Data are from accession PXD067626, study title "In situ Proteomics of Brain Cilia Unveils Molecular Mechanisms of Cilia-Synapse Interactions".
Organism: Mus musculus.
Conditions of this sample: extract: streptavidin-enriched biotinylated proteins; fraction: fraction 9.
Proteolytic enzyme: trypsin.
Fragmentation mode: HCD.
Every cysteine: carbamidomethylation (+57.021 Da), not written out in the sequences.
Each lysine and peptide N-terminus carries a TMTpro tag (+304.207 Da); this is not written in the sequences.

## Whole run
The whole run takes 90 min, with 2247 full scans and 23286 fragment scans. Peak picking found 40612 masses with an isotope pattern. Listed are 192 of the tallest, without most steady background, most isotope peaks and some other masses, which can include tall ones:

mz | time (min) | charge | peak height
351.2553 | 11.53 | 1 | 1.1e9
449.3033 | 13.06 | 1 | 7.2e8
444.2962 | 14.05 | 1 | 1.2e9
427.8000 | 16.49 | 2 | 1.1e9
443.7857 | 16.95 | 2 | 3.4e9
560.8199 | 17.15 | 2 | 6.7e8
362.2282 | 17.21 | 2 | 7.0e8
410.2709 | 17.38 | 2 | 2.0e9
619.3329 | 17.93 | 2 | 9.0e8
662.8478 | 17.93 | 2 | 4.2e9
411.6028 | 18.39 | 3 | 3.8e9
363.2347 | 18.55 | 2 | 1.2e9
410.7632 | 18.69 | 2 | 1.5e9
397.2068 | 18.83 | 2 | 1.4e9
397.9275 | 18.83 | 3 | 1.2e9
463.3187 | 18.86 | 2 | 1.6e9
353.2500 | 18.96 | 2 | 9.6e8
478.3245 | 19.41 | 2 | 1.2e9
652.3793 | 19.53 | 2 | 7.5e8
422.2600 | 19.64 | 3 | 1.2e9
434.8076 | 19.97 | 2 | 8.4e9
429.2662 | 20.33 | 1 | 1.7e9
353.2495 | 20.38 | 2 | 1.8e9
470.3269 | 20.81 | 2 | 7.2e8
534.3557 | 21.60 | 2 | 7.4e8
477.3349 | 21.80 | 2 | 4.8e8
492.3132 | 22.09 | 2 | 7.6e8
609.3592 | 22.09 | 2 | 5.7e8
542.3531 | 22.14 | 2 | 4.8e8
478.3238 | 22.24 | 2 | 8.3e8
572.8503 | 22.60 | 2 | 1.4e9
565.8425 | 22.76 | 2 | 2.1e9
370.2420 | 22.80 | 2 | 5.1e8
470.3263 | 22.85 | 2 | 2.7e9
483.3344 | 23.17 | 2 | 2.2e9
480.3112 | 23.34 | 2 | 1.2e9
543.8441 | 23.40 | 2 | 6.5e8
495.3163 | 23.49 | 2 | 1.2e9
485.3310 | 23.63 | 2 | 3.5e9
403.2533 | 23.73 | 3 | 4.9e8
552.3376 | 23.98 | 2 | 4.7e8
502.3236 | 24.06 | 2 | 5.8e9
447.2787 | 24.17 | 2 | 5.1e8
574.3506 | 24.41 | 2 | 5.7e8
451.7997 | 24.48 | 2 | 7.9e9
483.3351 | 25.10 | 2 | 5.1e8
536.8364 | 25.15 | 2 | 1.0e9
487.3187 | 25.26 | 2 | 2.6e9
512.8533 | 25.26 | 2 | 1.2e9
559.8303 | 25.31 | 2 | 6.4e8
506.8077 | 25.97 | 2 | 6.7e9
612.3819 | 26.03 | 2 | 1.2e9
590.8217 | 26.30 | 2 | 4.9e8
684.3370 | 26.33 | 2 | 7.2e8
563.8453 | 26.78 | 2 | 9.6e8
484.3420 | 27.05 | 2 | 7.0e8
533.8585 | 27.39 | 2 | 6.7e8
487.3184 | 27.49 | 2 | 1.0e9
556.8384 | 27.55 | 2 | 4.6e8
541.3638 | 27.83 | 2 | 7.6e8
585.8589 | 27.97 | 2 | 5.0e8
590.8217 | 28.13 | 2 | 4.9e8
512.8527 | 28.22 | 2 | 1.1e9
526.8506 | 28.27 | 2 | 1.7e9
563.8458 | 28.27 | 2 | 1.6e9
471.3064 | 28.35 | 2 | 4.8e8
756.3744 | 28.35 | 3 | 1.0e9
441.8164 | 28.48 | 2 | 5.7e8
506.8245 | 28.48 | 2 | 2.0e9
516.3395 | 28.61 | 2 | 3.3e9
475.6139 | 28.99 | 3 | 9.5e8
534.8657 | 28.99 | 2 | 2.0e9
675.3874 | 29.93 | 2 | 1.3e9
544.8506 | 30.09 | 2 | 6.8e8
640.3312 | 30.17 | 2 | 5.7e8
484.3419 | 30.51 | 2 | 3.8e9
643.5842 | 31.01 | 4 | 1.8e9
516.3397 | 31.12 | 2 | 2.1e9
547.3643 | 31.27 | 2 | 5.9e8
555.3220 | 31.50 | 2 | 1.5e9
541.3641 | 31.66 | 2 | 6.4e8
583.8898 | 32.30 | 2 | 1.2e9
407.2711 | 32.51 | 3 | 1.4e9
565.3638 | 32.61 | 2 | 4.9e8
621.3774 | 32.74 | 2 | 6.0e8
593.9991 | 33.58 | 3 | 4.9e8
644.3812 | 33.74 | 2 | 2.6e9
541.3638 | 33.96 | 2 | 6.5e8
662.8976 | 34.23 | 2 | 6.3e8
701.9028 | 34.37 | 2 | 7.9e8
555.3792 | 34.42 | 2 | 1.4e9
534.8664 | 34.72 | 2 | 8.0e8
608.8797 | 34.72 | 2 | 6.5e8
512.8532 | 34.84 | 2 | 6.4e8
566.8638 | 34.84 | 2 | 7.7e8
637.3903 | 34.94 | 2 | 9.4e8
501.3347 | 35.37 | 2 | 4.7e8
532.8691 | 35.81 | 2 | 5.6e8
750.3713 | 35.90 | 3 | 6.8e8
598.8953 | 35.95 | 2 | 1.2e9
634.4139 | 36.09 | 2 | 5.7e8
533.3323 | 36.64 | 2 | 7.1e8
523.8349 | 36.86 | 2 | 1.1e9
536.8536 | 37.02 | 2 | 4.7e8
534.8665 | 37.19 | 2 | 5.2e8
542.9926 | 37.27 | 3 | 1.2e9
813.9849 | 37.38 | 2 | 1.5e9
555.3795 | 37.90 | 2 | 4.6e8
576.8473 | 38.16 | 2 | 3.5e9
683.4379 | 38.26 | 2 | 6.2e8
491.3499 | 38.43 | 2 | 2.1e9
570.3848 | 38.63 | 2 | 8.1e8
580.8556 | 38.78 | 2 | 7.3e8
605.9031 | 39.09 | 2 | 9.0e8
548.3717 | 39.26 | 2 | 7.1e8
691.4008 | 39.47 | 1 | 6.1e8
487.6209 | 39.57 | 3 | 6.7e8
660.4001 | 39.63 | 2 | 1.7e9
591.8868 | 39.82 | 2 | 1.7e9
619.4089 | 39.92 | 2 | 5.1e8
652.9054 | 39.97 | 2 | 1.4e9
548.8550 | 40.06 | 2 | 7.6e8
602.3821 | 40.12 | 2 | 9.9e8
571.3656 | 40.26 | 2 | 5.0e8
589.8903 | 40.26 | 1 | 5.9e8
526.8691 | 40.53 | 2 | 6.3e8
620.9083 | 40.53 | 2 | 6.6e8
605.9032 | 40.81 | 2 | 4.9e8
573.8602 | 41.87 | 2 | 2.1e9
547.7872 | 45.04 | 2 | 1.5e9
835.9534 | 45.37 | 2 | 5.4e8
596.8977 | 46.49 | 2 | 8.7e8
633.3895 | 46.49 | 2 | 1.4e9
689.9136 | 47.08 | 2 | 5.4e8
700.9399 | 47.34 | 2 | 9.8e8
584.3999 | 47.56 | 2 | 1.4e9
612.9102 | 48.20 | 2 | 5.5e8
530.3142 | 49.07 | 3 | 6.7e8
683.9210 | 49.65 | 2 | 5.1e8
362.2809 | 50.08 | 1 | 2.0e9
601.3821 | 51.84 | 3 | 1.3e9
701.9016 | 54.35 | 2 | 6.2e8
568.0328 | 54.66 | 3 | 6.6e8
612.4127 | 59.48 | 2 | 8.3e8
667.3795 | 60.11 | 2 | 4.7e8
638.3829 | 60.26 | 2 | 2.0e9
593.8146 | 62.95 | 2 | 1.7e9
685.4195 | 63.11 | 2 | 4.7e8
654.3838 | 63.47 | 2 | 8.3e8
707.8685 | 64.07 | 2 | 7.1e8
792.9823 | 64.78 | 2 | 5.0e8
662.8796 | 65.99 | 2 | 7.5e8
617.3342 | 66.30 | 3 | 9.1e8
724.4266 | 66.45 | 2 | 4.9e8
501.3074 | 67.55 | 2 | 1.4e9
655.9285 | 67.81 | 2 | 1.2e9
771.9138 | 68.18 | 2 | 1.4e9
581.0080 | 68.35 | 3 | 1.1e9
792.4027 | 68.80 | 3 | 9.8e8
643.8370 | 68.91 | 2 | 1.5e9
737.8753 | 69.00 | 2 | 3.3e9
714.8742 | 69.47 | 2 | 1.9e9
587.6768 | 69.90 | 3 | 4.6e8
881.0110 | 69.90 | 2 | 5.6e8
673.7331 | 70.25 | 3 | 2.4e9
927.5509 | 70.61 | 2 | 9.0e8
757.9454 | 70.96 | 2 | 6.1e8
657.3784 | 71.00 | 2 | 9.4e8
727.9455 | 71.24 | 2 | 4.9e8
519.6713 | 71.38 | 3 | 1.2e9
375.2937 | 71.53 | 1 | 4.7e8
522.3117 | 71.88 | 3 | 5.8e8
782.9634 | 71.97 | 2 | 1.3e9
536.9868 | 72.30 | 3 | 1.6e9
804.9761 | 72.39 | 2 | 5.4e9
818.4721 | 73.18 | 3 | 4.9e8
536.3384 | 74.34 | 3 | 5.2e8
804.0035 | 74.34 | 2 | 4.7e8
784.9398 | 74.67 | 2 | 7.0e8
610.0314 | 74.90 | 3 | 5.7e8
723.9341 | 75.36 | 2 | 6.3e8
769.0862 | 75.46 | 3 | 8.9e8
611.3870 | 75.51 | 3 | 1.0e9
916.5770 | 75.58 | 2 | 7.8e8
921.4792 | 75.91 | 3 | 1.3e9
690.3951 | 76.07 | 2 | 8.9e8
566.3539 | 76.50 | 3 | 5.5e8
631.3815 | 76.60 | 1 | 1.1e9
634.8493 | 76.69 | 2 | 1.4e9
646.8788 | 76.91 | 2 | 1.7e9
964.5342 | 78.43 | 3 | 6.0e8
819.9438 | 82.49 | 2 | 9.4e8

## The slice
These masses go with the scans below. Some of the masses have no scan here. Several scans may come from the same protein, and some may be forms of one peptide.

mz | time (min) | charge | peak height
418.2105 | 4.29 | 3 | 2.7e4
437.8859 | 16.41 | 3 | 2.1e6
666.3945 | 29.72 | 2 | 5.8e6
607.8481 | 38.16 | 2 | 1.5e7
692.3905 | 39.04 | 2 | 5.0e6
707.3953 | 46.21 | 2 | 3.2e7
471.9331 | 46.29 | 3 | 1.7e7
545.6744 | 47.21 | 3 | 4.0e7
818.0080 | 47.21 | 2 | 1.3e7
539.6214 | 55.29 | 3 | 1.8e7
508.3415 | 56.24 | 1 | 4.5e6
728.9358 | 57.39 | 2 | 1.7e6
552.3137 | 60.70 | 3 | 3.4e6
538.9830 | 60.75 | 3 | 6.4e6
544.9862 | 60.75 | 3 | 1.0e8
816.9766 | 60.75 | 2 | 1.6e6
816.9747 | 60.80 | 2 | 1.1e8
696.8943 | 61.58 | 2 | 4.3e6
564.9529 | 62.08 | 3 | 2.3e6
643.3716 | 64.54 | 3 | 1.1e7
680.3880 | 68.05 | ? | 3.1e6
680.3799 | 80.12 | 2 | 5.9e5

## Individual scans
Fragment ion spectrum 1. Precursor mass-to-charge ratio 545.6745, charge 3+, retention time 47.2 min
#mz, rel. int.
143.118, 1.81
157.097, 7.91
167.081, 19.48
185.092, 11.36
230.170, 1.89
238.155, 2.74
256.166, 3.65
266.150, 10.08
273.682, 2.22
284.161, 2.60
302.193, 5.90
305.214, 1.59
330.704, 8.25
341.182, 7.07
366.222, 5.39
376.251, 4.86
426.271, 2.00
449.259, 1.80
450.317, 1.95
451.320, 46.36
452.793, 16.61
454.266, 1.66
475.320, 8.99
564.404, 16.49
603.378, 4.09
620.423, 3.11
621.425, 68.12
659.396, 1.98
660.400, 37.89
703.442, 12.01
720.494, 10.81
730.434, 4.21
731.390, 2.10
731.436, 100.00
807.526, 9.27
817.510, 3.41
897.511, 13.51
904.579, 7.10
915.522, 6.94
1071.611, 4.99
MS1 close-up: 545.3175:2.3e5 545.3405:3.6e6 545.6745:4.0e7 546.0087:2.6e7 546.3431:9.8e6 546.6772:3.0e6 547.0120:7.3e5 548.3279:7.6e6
Matches: {"AVAGGAPSVGIK": "99%"}
Source protein: Proteasome subunit alpha type-2 (Psma2, P49722)
Matched peaks: 157.097 [internal-VG], 167.081 [internal-PS-H2O], 185.092 [internal-PS], 266.150 [internal-PSV-H2O], 284.161 [internal-PSV], 305.214 [intact tag], 341.182 [internal-PSVG], 376.251 [b1+], 451.320 [y1+], 452.793 [y6++], 454.266 [internal-PSVGI], 475.320 [b2+], 564.404 [y2+], 603.378 [b4+], 621.425 [y3+], 660.400 [b5+], 703.442 [a6+], 720.494 [y4+], 731.436 [b6+], 807.526 [y5+], 897.511 [b8-H2O+], 904.579 [y6+], 915.522 [b8+], 1071.611 [b10+]

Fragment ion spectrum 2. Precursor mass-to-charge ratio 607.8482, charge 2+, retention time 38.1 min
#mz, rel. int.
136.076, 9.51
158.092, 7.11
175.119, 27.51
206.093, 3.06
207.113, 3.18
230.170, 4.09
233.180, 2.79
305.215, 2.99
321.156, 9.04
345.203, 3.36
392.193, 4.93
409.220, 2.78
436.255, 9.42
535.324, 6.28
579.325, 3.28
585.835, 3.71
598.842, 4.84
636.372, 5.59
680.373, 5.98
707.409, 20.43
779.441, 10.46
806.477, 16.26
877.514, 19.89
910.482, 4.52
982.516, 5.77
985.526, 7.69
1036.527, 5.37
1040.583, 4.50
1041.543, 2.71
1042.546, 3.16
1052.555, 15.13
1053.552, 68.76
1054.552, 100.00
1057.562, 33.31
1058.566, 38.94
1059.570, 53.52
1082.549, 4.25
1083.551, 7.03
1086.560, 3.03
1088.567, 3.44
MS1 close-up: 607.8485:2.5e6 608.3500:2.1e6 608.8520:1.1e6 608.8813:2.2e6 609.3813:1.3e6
Matches: {"MVTAVAYR": "99%"}
Source protein: Hexokinase-1 (Hk1, P17710) (or a close relative)
Matched peaks: 136.076 [Y immonium], 158.092 [y1-NH3+], 175.119 [y1+], 305.215 [intact tag], 321.156 [y2-NH3+], 392.193 [y3-NH3+], 409.220 [y3+], 436.255 [b1+], 535.324 [b2+], 579.325 [y5+], 598.842 [precursor-H2O++], 636.372 [b3+], 680.373 [y6+], 707.409 [b4+], 779.441 [y7+], 806.477 [b5+], 877.514 [b6+], 1040.583 [b7+]

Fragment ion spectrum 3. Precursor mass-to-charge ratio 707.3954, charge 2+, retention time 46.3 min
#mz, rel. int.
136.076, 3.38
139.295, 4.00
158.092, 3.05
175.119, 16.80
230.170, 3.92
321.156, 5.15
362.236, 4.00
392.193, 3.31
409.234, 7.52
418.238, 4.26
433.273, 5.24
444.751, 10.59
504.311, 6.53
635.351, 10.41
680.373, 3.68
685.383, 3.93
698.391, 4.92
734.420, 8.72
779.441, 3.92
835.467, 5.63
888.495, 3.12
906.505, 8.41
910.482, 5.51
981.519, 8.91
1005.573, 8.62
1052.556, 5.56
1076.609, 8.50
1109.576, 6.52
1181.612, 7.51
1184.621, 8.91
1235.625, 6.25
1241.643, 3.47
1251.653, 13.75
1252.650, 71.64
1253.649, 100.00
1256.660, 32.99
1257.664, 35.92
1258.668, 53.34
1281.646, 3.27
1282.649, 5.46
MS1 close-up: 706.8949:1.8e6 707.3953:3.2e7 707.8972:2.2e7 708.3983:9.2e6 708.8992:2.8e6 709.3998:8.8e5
Against scan 2, this peptide measures about 199.09 Da heavier. Shared peaks include scan 2's y1+, y6+ and y7+. Moved by the same mass: that scan's b1+ to 635.351 (b4+ here), b2+ to 734.420 (b5+ here), b3+ to 835.467 (b6+ here), b4+ to 906.505 (b7+ here), b5+ to 1005.573 (b8+ here).
Matches: {"GAAMVTAVAYR": "99%"}
Source protein: Hexokinase-1 (Hk1, P17710) (or a close relative)
Matched peaks: 136.076 [Y immonium], 158.092 [y1-NH3+], 175.119 [y1+], 321.156 [y2-NH3+], 362.236 [b1+], 392.193 [y3-NH3+], 433.273 [b2+], 504.311 [b3+], 635.351 [b4+], 680.373 [y6+], 698.391 [precursor-H2O++], 734.420 [b5+], 779.441 [y7+], 835.467 [b6+], 888.495 [b7-H2O+], 906.505 [b7+], 910.482 [y8+], 981.519 [y9+], 1005.573 [b8+], 1052.556 [y10+], 1076.609 [b9+]

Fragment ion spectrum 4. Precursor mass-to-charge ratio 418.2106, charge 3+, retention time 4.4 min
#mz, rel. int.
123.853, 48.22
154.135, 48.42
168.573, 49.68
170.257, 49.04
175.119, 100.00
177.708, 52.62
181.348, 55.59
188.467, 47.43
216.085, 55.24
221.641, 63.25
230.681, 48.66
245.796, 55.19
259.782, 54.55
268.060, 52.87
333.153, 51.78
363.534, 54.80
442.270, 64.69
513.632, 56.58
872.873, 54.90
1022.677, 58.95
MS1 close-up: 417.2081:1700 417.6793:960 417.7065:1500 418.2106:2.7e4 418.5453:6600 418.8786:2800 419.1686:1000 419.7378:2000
Matches: unknown

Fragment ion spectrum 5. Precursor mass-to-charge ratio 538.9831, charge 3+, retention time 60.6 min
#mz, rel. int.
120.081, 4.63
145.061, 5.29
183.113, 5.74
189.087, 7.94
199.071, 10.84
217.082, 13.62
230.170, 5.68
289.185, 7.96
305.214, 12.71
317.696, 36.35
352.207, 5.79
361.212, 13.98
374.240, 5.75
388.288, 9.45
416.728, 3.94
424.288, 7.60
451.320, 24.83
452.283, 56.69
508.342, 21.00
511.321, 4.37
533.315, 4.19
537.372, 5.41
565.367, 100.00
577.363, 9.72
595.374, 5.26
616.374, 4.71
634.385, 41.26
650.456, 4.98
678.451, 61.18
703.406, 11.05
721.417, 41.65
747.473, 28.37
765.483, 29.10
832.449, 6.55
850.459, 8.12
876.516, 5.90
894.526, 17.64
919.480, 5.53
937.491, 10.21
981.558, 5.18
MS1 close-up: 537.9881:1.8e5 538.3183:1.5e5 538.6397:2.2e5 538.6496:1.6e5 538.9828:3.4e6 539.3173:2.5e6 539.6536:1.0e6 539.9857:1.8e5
Matches: {"FLLSESGS(-h2o)GK": "85%", "other": "15%"}
Source protein: Hexokinase-1 (Hk1, P17710)
Matched peaks: 120.081 [F immonium], 145.061 [internal-SG], 189.087 [internal-SE-CO], 199.071 [internal-SE-H2O], 217.082 [internal-SE], 289.185 [y3++], 305.214 [intact tag], 317.696 [y4++], 352.207 [y5-H2O++], 361.212 [y5++], 416.728 [y6-H2O++], 424.288 [a1+], 451.320 [y1+], 452.283 [b1+], 508.342 [y2+], 537.372 [a2+], 565.367 [b2+], 577.363 [y3+], 616.374 [y4-H2O+], 634.385 [y4+], 650.456 [a3+], 678.451 [b3+], 703.406 [y5-H2O+], 721.417 [y5+], 747.473 [b4-H2O+], 765.483 [b4+], 832.449 [y6-H2O+], 850.459 [y6+], 876.516 [b5-H2O+], 894.526 [b5+], 919.480 [y7-H2O+], 937.491 [y7+], 981.558 [b6+]

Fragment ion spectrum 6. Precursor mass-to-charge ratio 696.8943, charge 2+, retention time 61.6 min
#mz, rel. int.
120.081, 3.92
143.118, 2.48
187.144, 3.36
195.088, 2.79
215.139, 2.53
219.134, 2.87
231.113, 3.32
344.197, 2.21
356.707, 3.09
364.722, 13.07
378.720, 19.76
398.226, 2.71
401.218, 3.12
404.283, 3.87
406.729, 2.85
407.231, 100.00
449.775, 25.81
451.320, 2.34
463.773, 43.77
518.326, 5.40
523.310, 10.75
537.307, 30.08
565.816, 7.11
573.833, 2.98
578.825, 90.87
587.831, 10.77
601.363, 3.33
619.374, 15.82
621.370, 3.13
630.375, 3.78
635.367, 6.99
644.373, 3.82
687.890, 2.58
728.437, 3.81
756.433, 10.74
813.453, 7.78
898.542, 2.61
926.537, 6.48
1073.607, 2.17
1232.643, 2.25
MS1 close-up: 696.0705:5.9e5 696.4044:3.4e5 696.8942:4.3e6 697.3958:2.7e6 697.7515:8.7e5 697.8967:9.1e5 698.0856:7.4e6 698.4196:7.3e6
Matches: {"VNTHGIFTIS": "99%"}
Source protein: Heat shock protein 105 kDa (Hsph1, Q61699)
Matched peaks: 120.081 [F immonium], 187.144 [internal-TI-CO], 195.088 [internal-HG], 215.139 [internal-TI], 219.134 [y2+], 398.226 [b5-H2O++], 404.283 [b1+], 407.231 [b5++], 463.773 [b6++], 518.326 [b2+], 537.307 [b7++], 578.825 [b8-H2O++], 587.831 [b8++], 601.363 [b3-H2O+], 619.374 [b3+], 635.367 [b9-H2O++], 644.373 [b9++], 687.890 [precursor-H2O++], 728.437 [a4+], 756.433 [b4+], 813.453 [b5+], 898.542 [a6+], 926.537 [b6+], 1073.607 [b7+]

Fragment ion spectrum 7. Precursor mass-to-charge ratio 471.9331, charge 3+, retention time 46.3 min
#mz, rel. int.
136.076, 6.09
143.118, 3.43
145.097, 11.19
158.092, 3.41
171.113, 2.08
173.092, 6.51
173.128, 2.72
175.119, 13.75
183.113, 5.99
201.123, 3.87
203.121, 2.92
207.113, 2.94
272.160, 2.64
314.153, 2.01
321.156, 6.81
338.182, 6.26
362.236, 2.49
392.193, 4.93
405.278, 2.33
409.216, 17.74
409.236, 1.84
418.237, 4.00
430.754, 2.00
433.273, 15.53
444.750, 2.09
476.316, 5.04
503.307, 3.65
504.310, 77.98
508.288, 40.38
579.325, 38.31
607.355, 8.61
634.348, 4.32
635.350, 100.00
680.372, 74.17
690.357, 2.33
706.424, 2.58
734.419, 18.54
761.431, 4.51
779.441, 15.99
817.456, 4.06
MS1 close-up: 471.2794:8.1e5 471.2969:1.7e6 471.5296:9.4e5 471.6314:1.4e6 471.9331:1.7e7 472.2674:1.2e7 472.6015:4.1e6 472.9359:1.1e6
Same neutral mass as scan 3, at another charge and at about the same time. The peaks in common include scan 3's b1+, b2+, b3+, b4+, b5+, y1+, y6+ and y7+.
Matches: {"GAAMVTAVAYR": "99%"}
Source protein: Hexokinase-1 (Hk1, P17710) (or a close relative)
Matched peaks: 136.076 [Y immonium], 143.118 [internal-AV-CO], 145.097 [internal-TA-CO], 158.092 [y1-NH3+], 171.113 [internal-AV], 173.092 [internal-TA], 173.128 [internal-VT-CO], 175.119 [y1+], 183.113 [internal-VT-H2O], 201.123 [internal-VT], 272.160 [internal-VTA], 321.156 [y2-NH3+], 338.182 [y2+], 362.236 [b1+], 392.193 [y3-NH3+], 405.278 [a2+], 409.216 [y3+], 433.273 [b2+], 476.316 [a3+], 504.310 [b3+], 508.288 [y4+], 579.325 [y5+], 607.355 [a4+], 635.350 [b4+], 680.372 [y6+], 706.424 [a5+], 734.419 [b5+], 761.431 [y7-H2O+], 779.441 [y7+], 817.456 [b6-H2O+]

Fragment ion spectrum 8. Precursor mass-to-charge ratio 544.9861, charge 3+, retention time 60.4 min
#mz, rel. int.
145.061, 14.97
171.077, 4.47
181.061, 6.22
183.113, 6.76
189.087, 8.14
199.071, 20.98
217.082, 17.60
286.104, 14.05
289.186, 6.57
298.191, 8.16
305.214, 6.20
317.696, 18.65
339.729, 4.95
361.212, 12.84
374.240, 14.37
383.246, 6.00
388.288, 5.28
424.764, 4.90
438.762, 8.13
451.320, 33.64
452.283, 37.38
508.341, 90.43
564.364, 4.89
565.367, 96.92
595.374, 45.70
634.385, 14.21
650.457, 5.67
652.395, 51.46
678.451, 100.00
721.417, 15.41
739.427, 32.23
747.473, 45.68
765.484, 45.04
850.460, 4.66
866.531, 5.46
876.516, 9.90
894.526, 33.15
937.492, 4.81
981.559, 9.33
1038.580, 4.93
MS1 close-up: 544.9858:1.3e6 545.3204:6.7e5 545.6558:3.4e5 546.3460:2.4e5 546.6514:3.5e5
Relative to scan 5, this peptide measures about 18.01 Da heavier. The peaks in common include scan 5's b1+, b2+, b3+, b4+, b5+, b6+, y1+ and y2+. Moved by the same mass, divided by the ion's charge: scan 5's y3+ to 595.374, y3++ to 298.191, y4+ to 652.395, y5+ to 739.427.
Matches: {"FLLSESGSGK": "99%"}
Source protein: Hexokinase-1 (Hk1, P17710)
Matched peaks: 145.061 [internal-SG], 189.087 [internal-SE-CO], 199.071 [internal-SE-H2O], 217.082 [internal-SE], 289.186 [y3-H2O++], 298.191 [y3++], 305.214 [intact tag], 317.696 [y4-H2O++], 361.212 [y5-H2O++], 451.320 [y1+], 452.283 [b1+], 508.341 [y2+], 565.367 [b2+], 595.374 [y3+], 634.385 [y4-H2O+], 650.457 [a3+], 652.395 [y4+], 678.451 [b3+], 721.417 [y5-H2O+], 739.427 [y5+], 747.473 [b4-H2O+], 765.484 [b4+], 850.460 [y6-H2O+], 866.531 [a5+], 876.516 [b5-H2O+], 894.526 [b5+], 937.492 [y7-H2O+], 981.559 [b6+], 1038.580 [b7+]

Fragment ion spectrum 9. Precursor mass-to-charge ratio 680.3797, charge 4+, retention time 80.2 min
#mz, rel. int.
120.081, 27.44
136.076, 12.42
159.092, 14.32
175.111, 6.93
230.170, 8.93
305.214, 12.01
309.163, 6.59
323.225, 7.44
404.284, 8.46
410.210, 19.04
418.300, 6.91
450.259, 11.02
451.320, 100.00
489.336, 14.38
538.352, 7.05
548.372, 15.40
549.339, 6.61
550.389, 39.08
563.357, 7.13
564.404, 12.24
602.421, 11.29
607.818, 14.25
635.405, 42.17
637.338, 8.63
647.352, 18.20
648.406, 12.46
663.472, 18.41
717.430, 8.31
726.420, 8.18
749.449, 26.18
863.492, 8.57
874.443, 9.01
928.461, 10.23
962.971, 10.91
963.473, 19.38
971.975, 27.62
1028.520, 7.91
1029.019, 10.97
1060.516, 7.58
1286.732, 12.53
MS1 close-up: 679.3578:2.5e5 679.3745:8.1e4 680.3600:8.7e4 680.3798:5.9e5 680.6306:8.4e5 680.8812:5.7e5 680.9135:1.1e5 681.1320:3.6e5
Matches: {"AILQQLGLNSTCDDSILVK with a sodium ion in place of a proton (+21.982 Da); the site is not settled": "40%", "other": "60%"}
Source protein: Hexokinase-1 (Hk1, P17710), if the peptide is right
Matched peaks: 305.214 [intact tag], 451.320 [y1+], 489.336 [b2+], 550.389 [y2+], 602.421 [b3+], 663.472 [y3+], 874.443 [y13++]

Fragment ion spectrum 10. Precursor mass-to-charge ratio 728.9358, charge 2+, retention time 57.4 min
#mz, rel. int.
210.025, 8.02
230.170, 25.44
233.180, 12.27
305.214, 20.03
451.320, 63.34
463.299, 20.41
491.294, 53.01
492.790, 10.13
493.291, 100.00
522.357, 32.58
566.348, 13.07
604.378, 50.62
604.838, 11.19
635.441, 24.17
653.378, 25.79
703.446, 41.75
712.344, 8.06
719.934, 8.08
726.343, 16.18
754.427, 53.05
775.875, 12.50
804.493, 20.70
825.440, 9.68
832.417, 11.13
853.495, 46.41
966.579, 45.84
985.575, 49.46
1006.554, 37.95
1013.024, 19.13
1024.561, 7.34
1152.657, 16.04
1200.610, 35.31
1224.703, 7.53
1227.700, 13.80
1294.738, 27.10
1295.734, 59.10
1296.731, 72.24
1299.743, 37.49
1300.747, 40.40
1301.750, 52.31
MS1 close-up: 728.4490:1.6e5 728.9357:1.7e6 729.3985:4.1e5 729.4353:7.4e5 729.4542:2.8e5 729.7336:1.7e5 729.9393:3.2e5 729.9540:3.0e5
Matches: {"WIVTSDK": "99%"}
Source protein: Complex I intermediate-associated protein 30, mitochondrial (Ndufaf1, Q9CWX2)
Matched peaks: 305.214 [intact tag], 451.320 [y1+], 463.299 [a1+], 491.294 [b1+], 566.348 [y2+], 604.378 [b2+], 653.378 [y3+], 703.446 [b3+], 719.934 [precursor-H2O++], 754.427 [y4+], 804.493 [b4+], 853.495 [y5+], 966.579 [y6+], 1006.554 [b6+]

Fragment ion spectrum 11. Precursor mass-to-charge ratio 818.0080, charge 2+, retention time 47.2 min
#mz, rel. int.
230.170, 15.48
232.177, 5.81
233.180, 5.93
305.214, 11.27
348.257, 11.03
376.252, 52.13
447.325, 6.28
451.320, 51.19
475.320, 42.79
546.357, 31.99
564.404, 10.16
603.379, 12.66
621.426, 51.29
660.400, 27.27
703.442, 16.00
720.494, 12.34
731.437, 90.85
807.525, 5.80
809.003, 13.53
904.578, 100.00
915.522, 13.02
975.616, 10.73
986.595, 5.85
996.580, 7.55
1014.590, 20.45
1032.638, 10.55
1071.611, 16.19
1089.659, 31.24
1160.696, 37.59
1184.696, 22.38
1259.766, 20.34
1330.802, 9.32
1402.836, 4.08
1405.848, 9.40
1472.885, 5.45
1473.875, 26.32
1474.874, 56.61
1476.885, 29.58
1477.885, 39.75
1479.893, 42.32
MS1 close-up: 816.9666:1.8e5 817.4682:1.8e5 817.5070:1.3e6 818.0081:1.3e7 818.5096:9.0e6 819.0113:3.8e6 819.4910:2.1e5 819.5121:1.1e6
The same neutral mass as scan 1, in a different charge state and at about the same time. Shared peaks include scan 1's b8+, b10+, y1+, y2+, y3+, y4+, y5+ and y6+.
Matches: {"AVAGGAPSVGIK": "99%"}
Source protein: Proteasome subunit alpha type-2 (Psma2, P49722)
Matched peaks: 305.214 [intact tag], 348.257 [a1+], 376.252 [b1+], 447.325 [a2+], 451.320 [y1+], 475.320 [b2+], 546.357 [b3+], 564.404 [y2+], 603.379 [b4+], 621.426 [y3+], 660.400 [b5+], 703.442 [a6+], 720.494 [y4+], 731.437 [b6+], 807.525 [y5+], 809.003 [precursor-H2O++], 904.578 [y6+], 915.522 [b8+], 975.616 [y7+], 986.595 [a9+], 996.580 [b9-H2O+], 1014.590 [b9+], 1032.638 [y8+], 1071.611 [b10+], 1089.659 [y9+], 1160.696 [y10+], 1184.696 [b11+], 1259.766 [y11+]

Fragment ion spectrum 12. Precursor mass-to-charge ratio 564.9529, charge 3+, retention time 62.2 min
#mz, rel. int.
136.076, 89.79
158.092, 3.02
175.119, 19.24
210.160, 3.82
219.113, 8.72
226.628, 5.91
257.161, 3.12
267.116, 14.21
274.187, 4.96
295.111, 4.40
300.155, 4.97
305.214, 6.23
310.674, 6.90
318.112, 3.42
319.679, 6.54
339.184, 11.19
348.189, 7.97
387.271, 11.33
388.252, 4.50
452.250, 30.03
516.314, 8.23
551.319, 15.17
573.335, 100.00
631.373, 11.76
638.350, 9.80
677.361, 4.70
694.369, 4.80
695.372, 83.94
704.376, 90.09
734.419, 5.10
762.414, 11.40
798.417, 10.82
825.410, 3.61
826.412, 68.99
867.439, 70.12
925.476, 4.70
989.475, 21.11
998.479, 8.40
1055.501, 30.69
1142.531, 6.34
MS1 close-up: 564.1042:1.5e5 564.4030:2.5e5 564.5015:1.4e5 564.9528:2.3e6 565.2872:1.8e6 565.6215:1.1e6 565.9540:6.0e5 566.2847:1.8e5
Matches: {"M(ox)VSGMYMGELVR": "99%"}
Source protein: Hexokinase-1 (Hk1, P17710)
Matched peaks: 136.076 [Y immonium], 158.092 [y1-NH3+], 175.119 [y1+], 257.161 [y2-NH3+], 267.116 [internal-MY-CO], 274.187 [y2+], 295.111 [internal-MY], 300.155 [internal-GEL], 305.214 [intact tag], 318.112 [internal-MGE], 387.271 [y3+], 452.250 [b1+], 516.314 [y4+], 551.319 [b2+], 573.335 [y5+], 631.373 [b4-CH4SO+], 638.350 [b3+], 677.361 [b4-H2O+], 695.372 [b4+], 704.376 [y6+], 762.414 [b5-CH4SO+], 798.417 [a5+], 826.412 [b5+], 867.439 [y7+], 925.476 [b6-CH4SO+], 989.475 [b6+], 998.479 [y8+], 1055.501 [y9+], 1142.531 [y10+]

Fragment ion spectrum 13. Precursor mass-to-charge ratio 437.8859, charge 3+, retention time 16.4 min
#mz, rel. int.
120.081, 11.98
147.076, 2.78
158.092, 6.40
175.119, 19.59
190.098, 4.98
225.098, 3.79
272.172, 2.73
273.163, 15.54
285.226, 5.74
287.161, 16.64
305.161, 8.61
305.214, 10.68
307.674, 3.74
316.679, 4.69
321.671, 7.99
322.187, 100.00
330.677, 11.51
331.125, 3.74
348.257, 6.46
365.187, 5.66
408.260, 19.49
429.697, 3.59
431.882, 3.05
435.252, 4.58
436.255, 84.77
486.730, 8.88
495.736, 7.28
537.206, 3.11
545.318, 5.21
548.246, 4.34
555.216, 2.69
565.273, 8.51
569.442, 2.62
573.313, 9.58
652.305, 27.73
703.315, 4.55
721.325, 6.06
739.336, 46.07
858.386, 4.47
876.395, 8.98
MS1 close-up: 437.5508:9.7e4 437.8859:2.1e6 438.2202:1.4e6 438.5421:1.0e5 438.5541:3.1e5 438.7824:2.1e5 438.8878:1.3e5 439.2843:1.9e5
Matches: {"MHSSQDFR": "99%"}
Source protein: Protein CEBPZOS (Cebpzos, Q8BTE5)
Matched peaks: 120.081 [F immonium], 158.092 [y1-NH3+], 175.119 [y1+], 225.098 [internal-HS], 287.161 [b2++], 305.161 [y2-NH3+], 305.214 [intact tag], 321.671 [b3-H2O++], 322.187 [y2+], 330.677 [b3++], 331.125 [internal-SQD], 365.187 [b4-H2O++], 408.260 [a1+], 429.697 [y7-H2O++], 431.882 [precursor-H2O+++], 436.255 [b1+], 486.730 [b6-H2O++], 495.736 [b6++], 545.318 [a2+], 548.246 [y4-NH3+], 565.273 [y4+], 573.313 [b2+], 652.305 [y5+], 721.325 [y6-H2O+], 739.336 [y6+], 858.386 [y7-H2O+], 876.395 [y7+]

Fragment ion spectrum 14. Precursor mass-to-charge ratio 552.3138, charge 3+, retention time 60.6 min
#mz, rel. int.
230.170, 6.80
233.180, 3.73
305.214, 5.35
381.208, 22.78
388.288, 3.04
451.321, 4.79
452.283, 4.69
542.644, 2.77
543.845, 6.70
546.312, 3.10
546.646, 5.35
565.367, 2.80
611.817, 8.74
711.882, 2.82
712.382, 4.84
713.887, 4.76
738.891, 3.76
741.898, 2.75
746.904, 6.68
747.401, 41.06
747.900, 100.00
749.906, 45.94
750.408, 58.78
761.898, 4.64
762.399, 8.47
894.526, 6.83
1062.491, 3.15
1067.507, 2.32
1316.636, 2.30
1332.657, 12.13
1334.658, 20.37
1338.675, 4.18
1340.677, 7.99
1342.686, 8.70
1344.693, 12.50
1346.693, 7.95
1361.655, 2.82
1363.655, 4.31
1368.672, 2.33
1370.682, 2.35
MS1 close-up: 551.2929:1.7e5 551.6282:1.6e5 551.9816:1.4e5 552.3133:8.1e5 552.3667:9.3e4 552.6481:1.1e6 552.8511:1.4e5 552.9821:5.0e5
Matches: unassigned

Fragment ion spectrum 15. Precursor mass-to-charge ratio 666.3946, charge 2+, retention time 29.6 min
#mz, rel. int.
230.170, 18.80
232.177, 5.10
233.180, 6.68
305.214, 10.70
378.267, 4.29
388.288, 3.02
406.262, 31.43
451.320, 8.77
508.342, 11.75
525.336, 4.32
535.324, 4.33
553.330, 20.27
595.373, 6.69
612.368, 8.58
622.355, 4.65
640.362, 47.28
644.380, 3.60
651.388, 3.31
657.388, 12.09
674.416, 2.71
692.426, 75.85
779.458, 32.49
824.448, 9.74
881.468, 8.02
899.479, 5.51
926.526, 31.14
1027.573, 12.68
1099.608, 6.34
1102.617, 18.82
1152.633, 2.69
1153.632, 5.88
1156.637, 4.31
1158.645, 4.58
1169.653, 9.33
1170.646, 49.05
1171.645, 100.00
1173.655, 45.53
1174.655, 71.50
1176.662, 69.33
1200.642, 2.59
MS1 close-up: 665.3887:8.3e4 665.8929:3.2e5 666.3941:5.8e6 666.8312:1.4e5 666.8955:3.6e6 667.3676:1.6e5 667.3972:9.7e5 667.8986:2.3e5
Matches: {"TFSPSGK": "99%"}
Source protein: Proteasome subunit alpha type-2 (Psma2, P49722)
Matched peaks: 305.214 [intact tag], 378.267 [a1+], 406.262 [b1+], 451.320 [y1+], 508.342 [y2+], 525.336 [a2+], 535.324 [b2-H2O+], 553.330 [b2+], 595.373 [y3+], 612.368 [a3+], 622.355 [b3-H2O+], 640.362 [b3+], 657.388 [precursor-H2O++], 674.416 [y4-H2O+], 692.426 [y4+], 779.458 [y5+], 824.448 [b5+], 881.468 [b6+], 926.526 [y6+]

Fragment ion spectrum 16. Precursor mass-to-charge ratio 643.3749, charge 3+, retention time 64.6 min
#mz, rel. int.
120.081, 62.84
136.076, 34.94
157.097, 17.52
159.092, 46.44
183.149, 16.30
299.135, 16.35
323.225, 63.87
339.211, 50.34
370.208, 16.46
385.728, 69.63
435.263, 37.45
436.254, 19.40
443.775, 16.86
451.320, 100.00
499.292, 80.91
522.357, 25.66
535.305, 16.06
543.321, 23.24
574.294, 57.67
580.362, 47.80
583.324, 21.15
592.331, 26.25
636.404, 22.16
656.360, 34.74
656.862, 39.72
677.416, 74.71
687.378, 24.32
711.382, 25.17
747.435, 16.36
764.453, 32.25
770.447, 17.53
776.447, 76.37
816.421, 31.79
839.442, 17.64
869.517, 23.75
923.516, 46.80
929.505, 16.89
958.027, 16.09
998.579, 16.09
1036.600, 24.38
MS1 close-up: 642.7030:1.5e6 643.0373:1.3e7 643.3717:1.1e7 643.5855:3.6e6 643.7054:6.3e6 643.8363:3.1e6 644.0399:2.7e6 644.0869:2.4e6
Matches: {"ETLQFLQQNAK": "99%"}
Source protein: Gamma-tubulin complex component 2 (Tubgcp2, Q921G8)
Matched peaks: 120.081 [F immonium], 370.208 [internal-LQQ], 451.320 [y1+], 522.357 [y2+], 535.305 [b2+], 636.404 [y3+], 747.435 [y4-NH3+], 764.453 [y4+], 776.447 [b4+], 923.516 [b5+], 1036.600 [b6+]

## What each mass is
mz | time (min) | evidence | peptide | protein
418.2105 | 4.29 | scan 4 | no label | -
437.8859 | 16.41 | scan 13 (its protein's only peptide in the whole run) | MHSSQDFR | Cebpzos (rests on one peptide)
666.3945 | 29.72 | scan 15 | TFSPSGK | Psma2
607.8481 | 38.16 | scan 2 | MVTAVAYR | Hk1 (or a close relative)
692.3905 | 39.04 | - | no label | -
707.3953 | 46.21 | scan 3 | GAAMVTAVAYR | Hk1 (or a close relative)
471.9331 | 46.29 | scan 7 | GAAMVTAVAYR | Hk1 (or a close relative)
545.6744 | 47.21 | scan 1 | AVAGGAPSVGIK | Psma2
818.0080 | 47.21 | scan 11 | AVAGGAPSVGIK | Psma2
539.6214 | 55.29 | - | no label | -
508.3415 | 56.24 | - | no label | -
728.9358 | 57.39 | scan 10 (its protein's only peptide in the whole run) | WIVTSDK | Ndufaf1 (rests on one peptide)
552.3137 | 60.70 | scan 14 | no label | -
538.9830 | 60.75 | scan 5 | FLLSESGS(-h2o)GK | Hk1
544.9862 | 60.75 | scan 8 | FLLSESGSGK | Hk1
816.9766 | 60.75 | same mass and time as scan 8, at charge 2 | FLLSESGSGK | Hk1
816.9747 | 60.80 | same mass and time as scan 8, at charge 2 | FLLSESGSGK | Hk1
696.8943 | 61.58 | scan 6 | VNTHGIFTIS | Hsph1
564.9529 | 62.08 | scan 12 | M(ox)VSGMYMGELVR | Hk1
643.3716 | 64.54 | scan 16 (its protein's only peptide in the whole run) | ETLQFLQQNAK | Tubgcp2 (rests on one peptide)
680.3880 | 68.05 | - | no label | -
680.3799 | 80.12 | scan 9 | AILQQLGLNSTCDDSILVK plus a sodium ion in place of a proton (+21.982 Da), site not determined (only a guess) | Hk1, if the peptide is right

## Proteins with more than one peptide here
- Scans 1, 11 and 15: 2 peptides of Proteasome subunit alpha type-2 (Psma2, P49722). These scans cover residues 12-18 and 28-39 of its 234 residues.
- Scans 2, 3, 5, 7, 8 and 12: 4 peptides of Hexokinase-1 (Hk1, P17710). These scans cover residues 352-363 and 498-518 of its 974 residues. 2 of the peptides could also come from a close relative. Scan 9 may belong here too.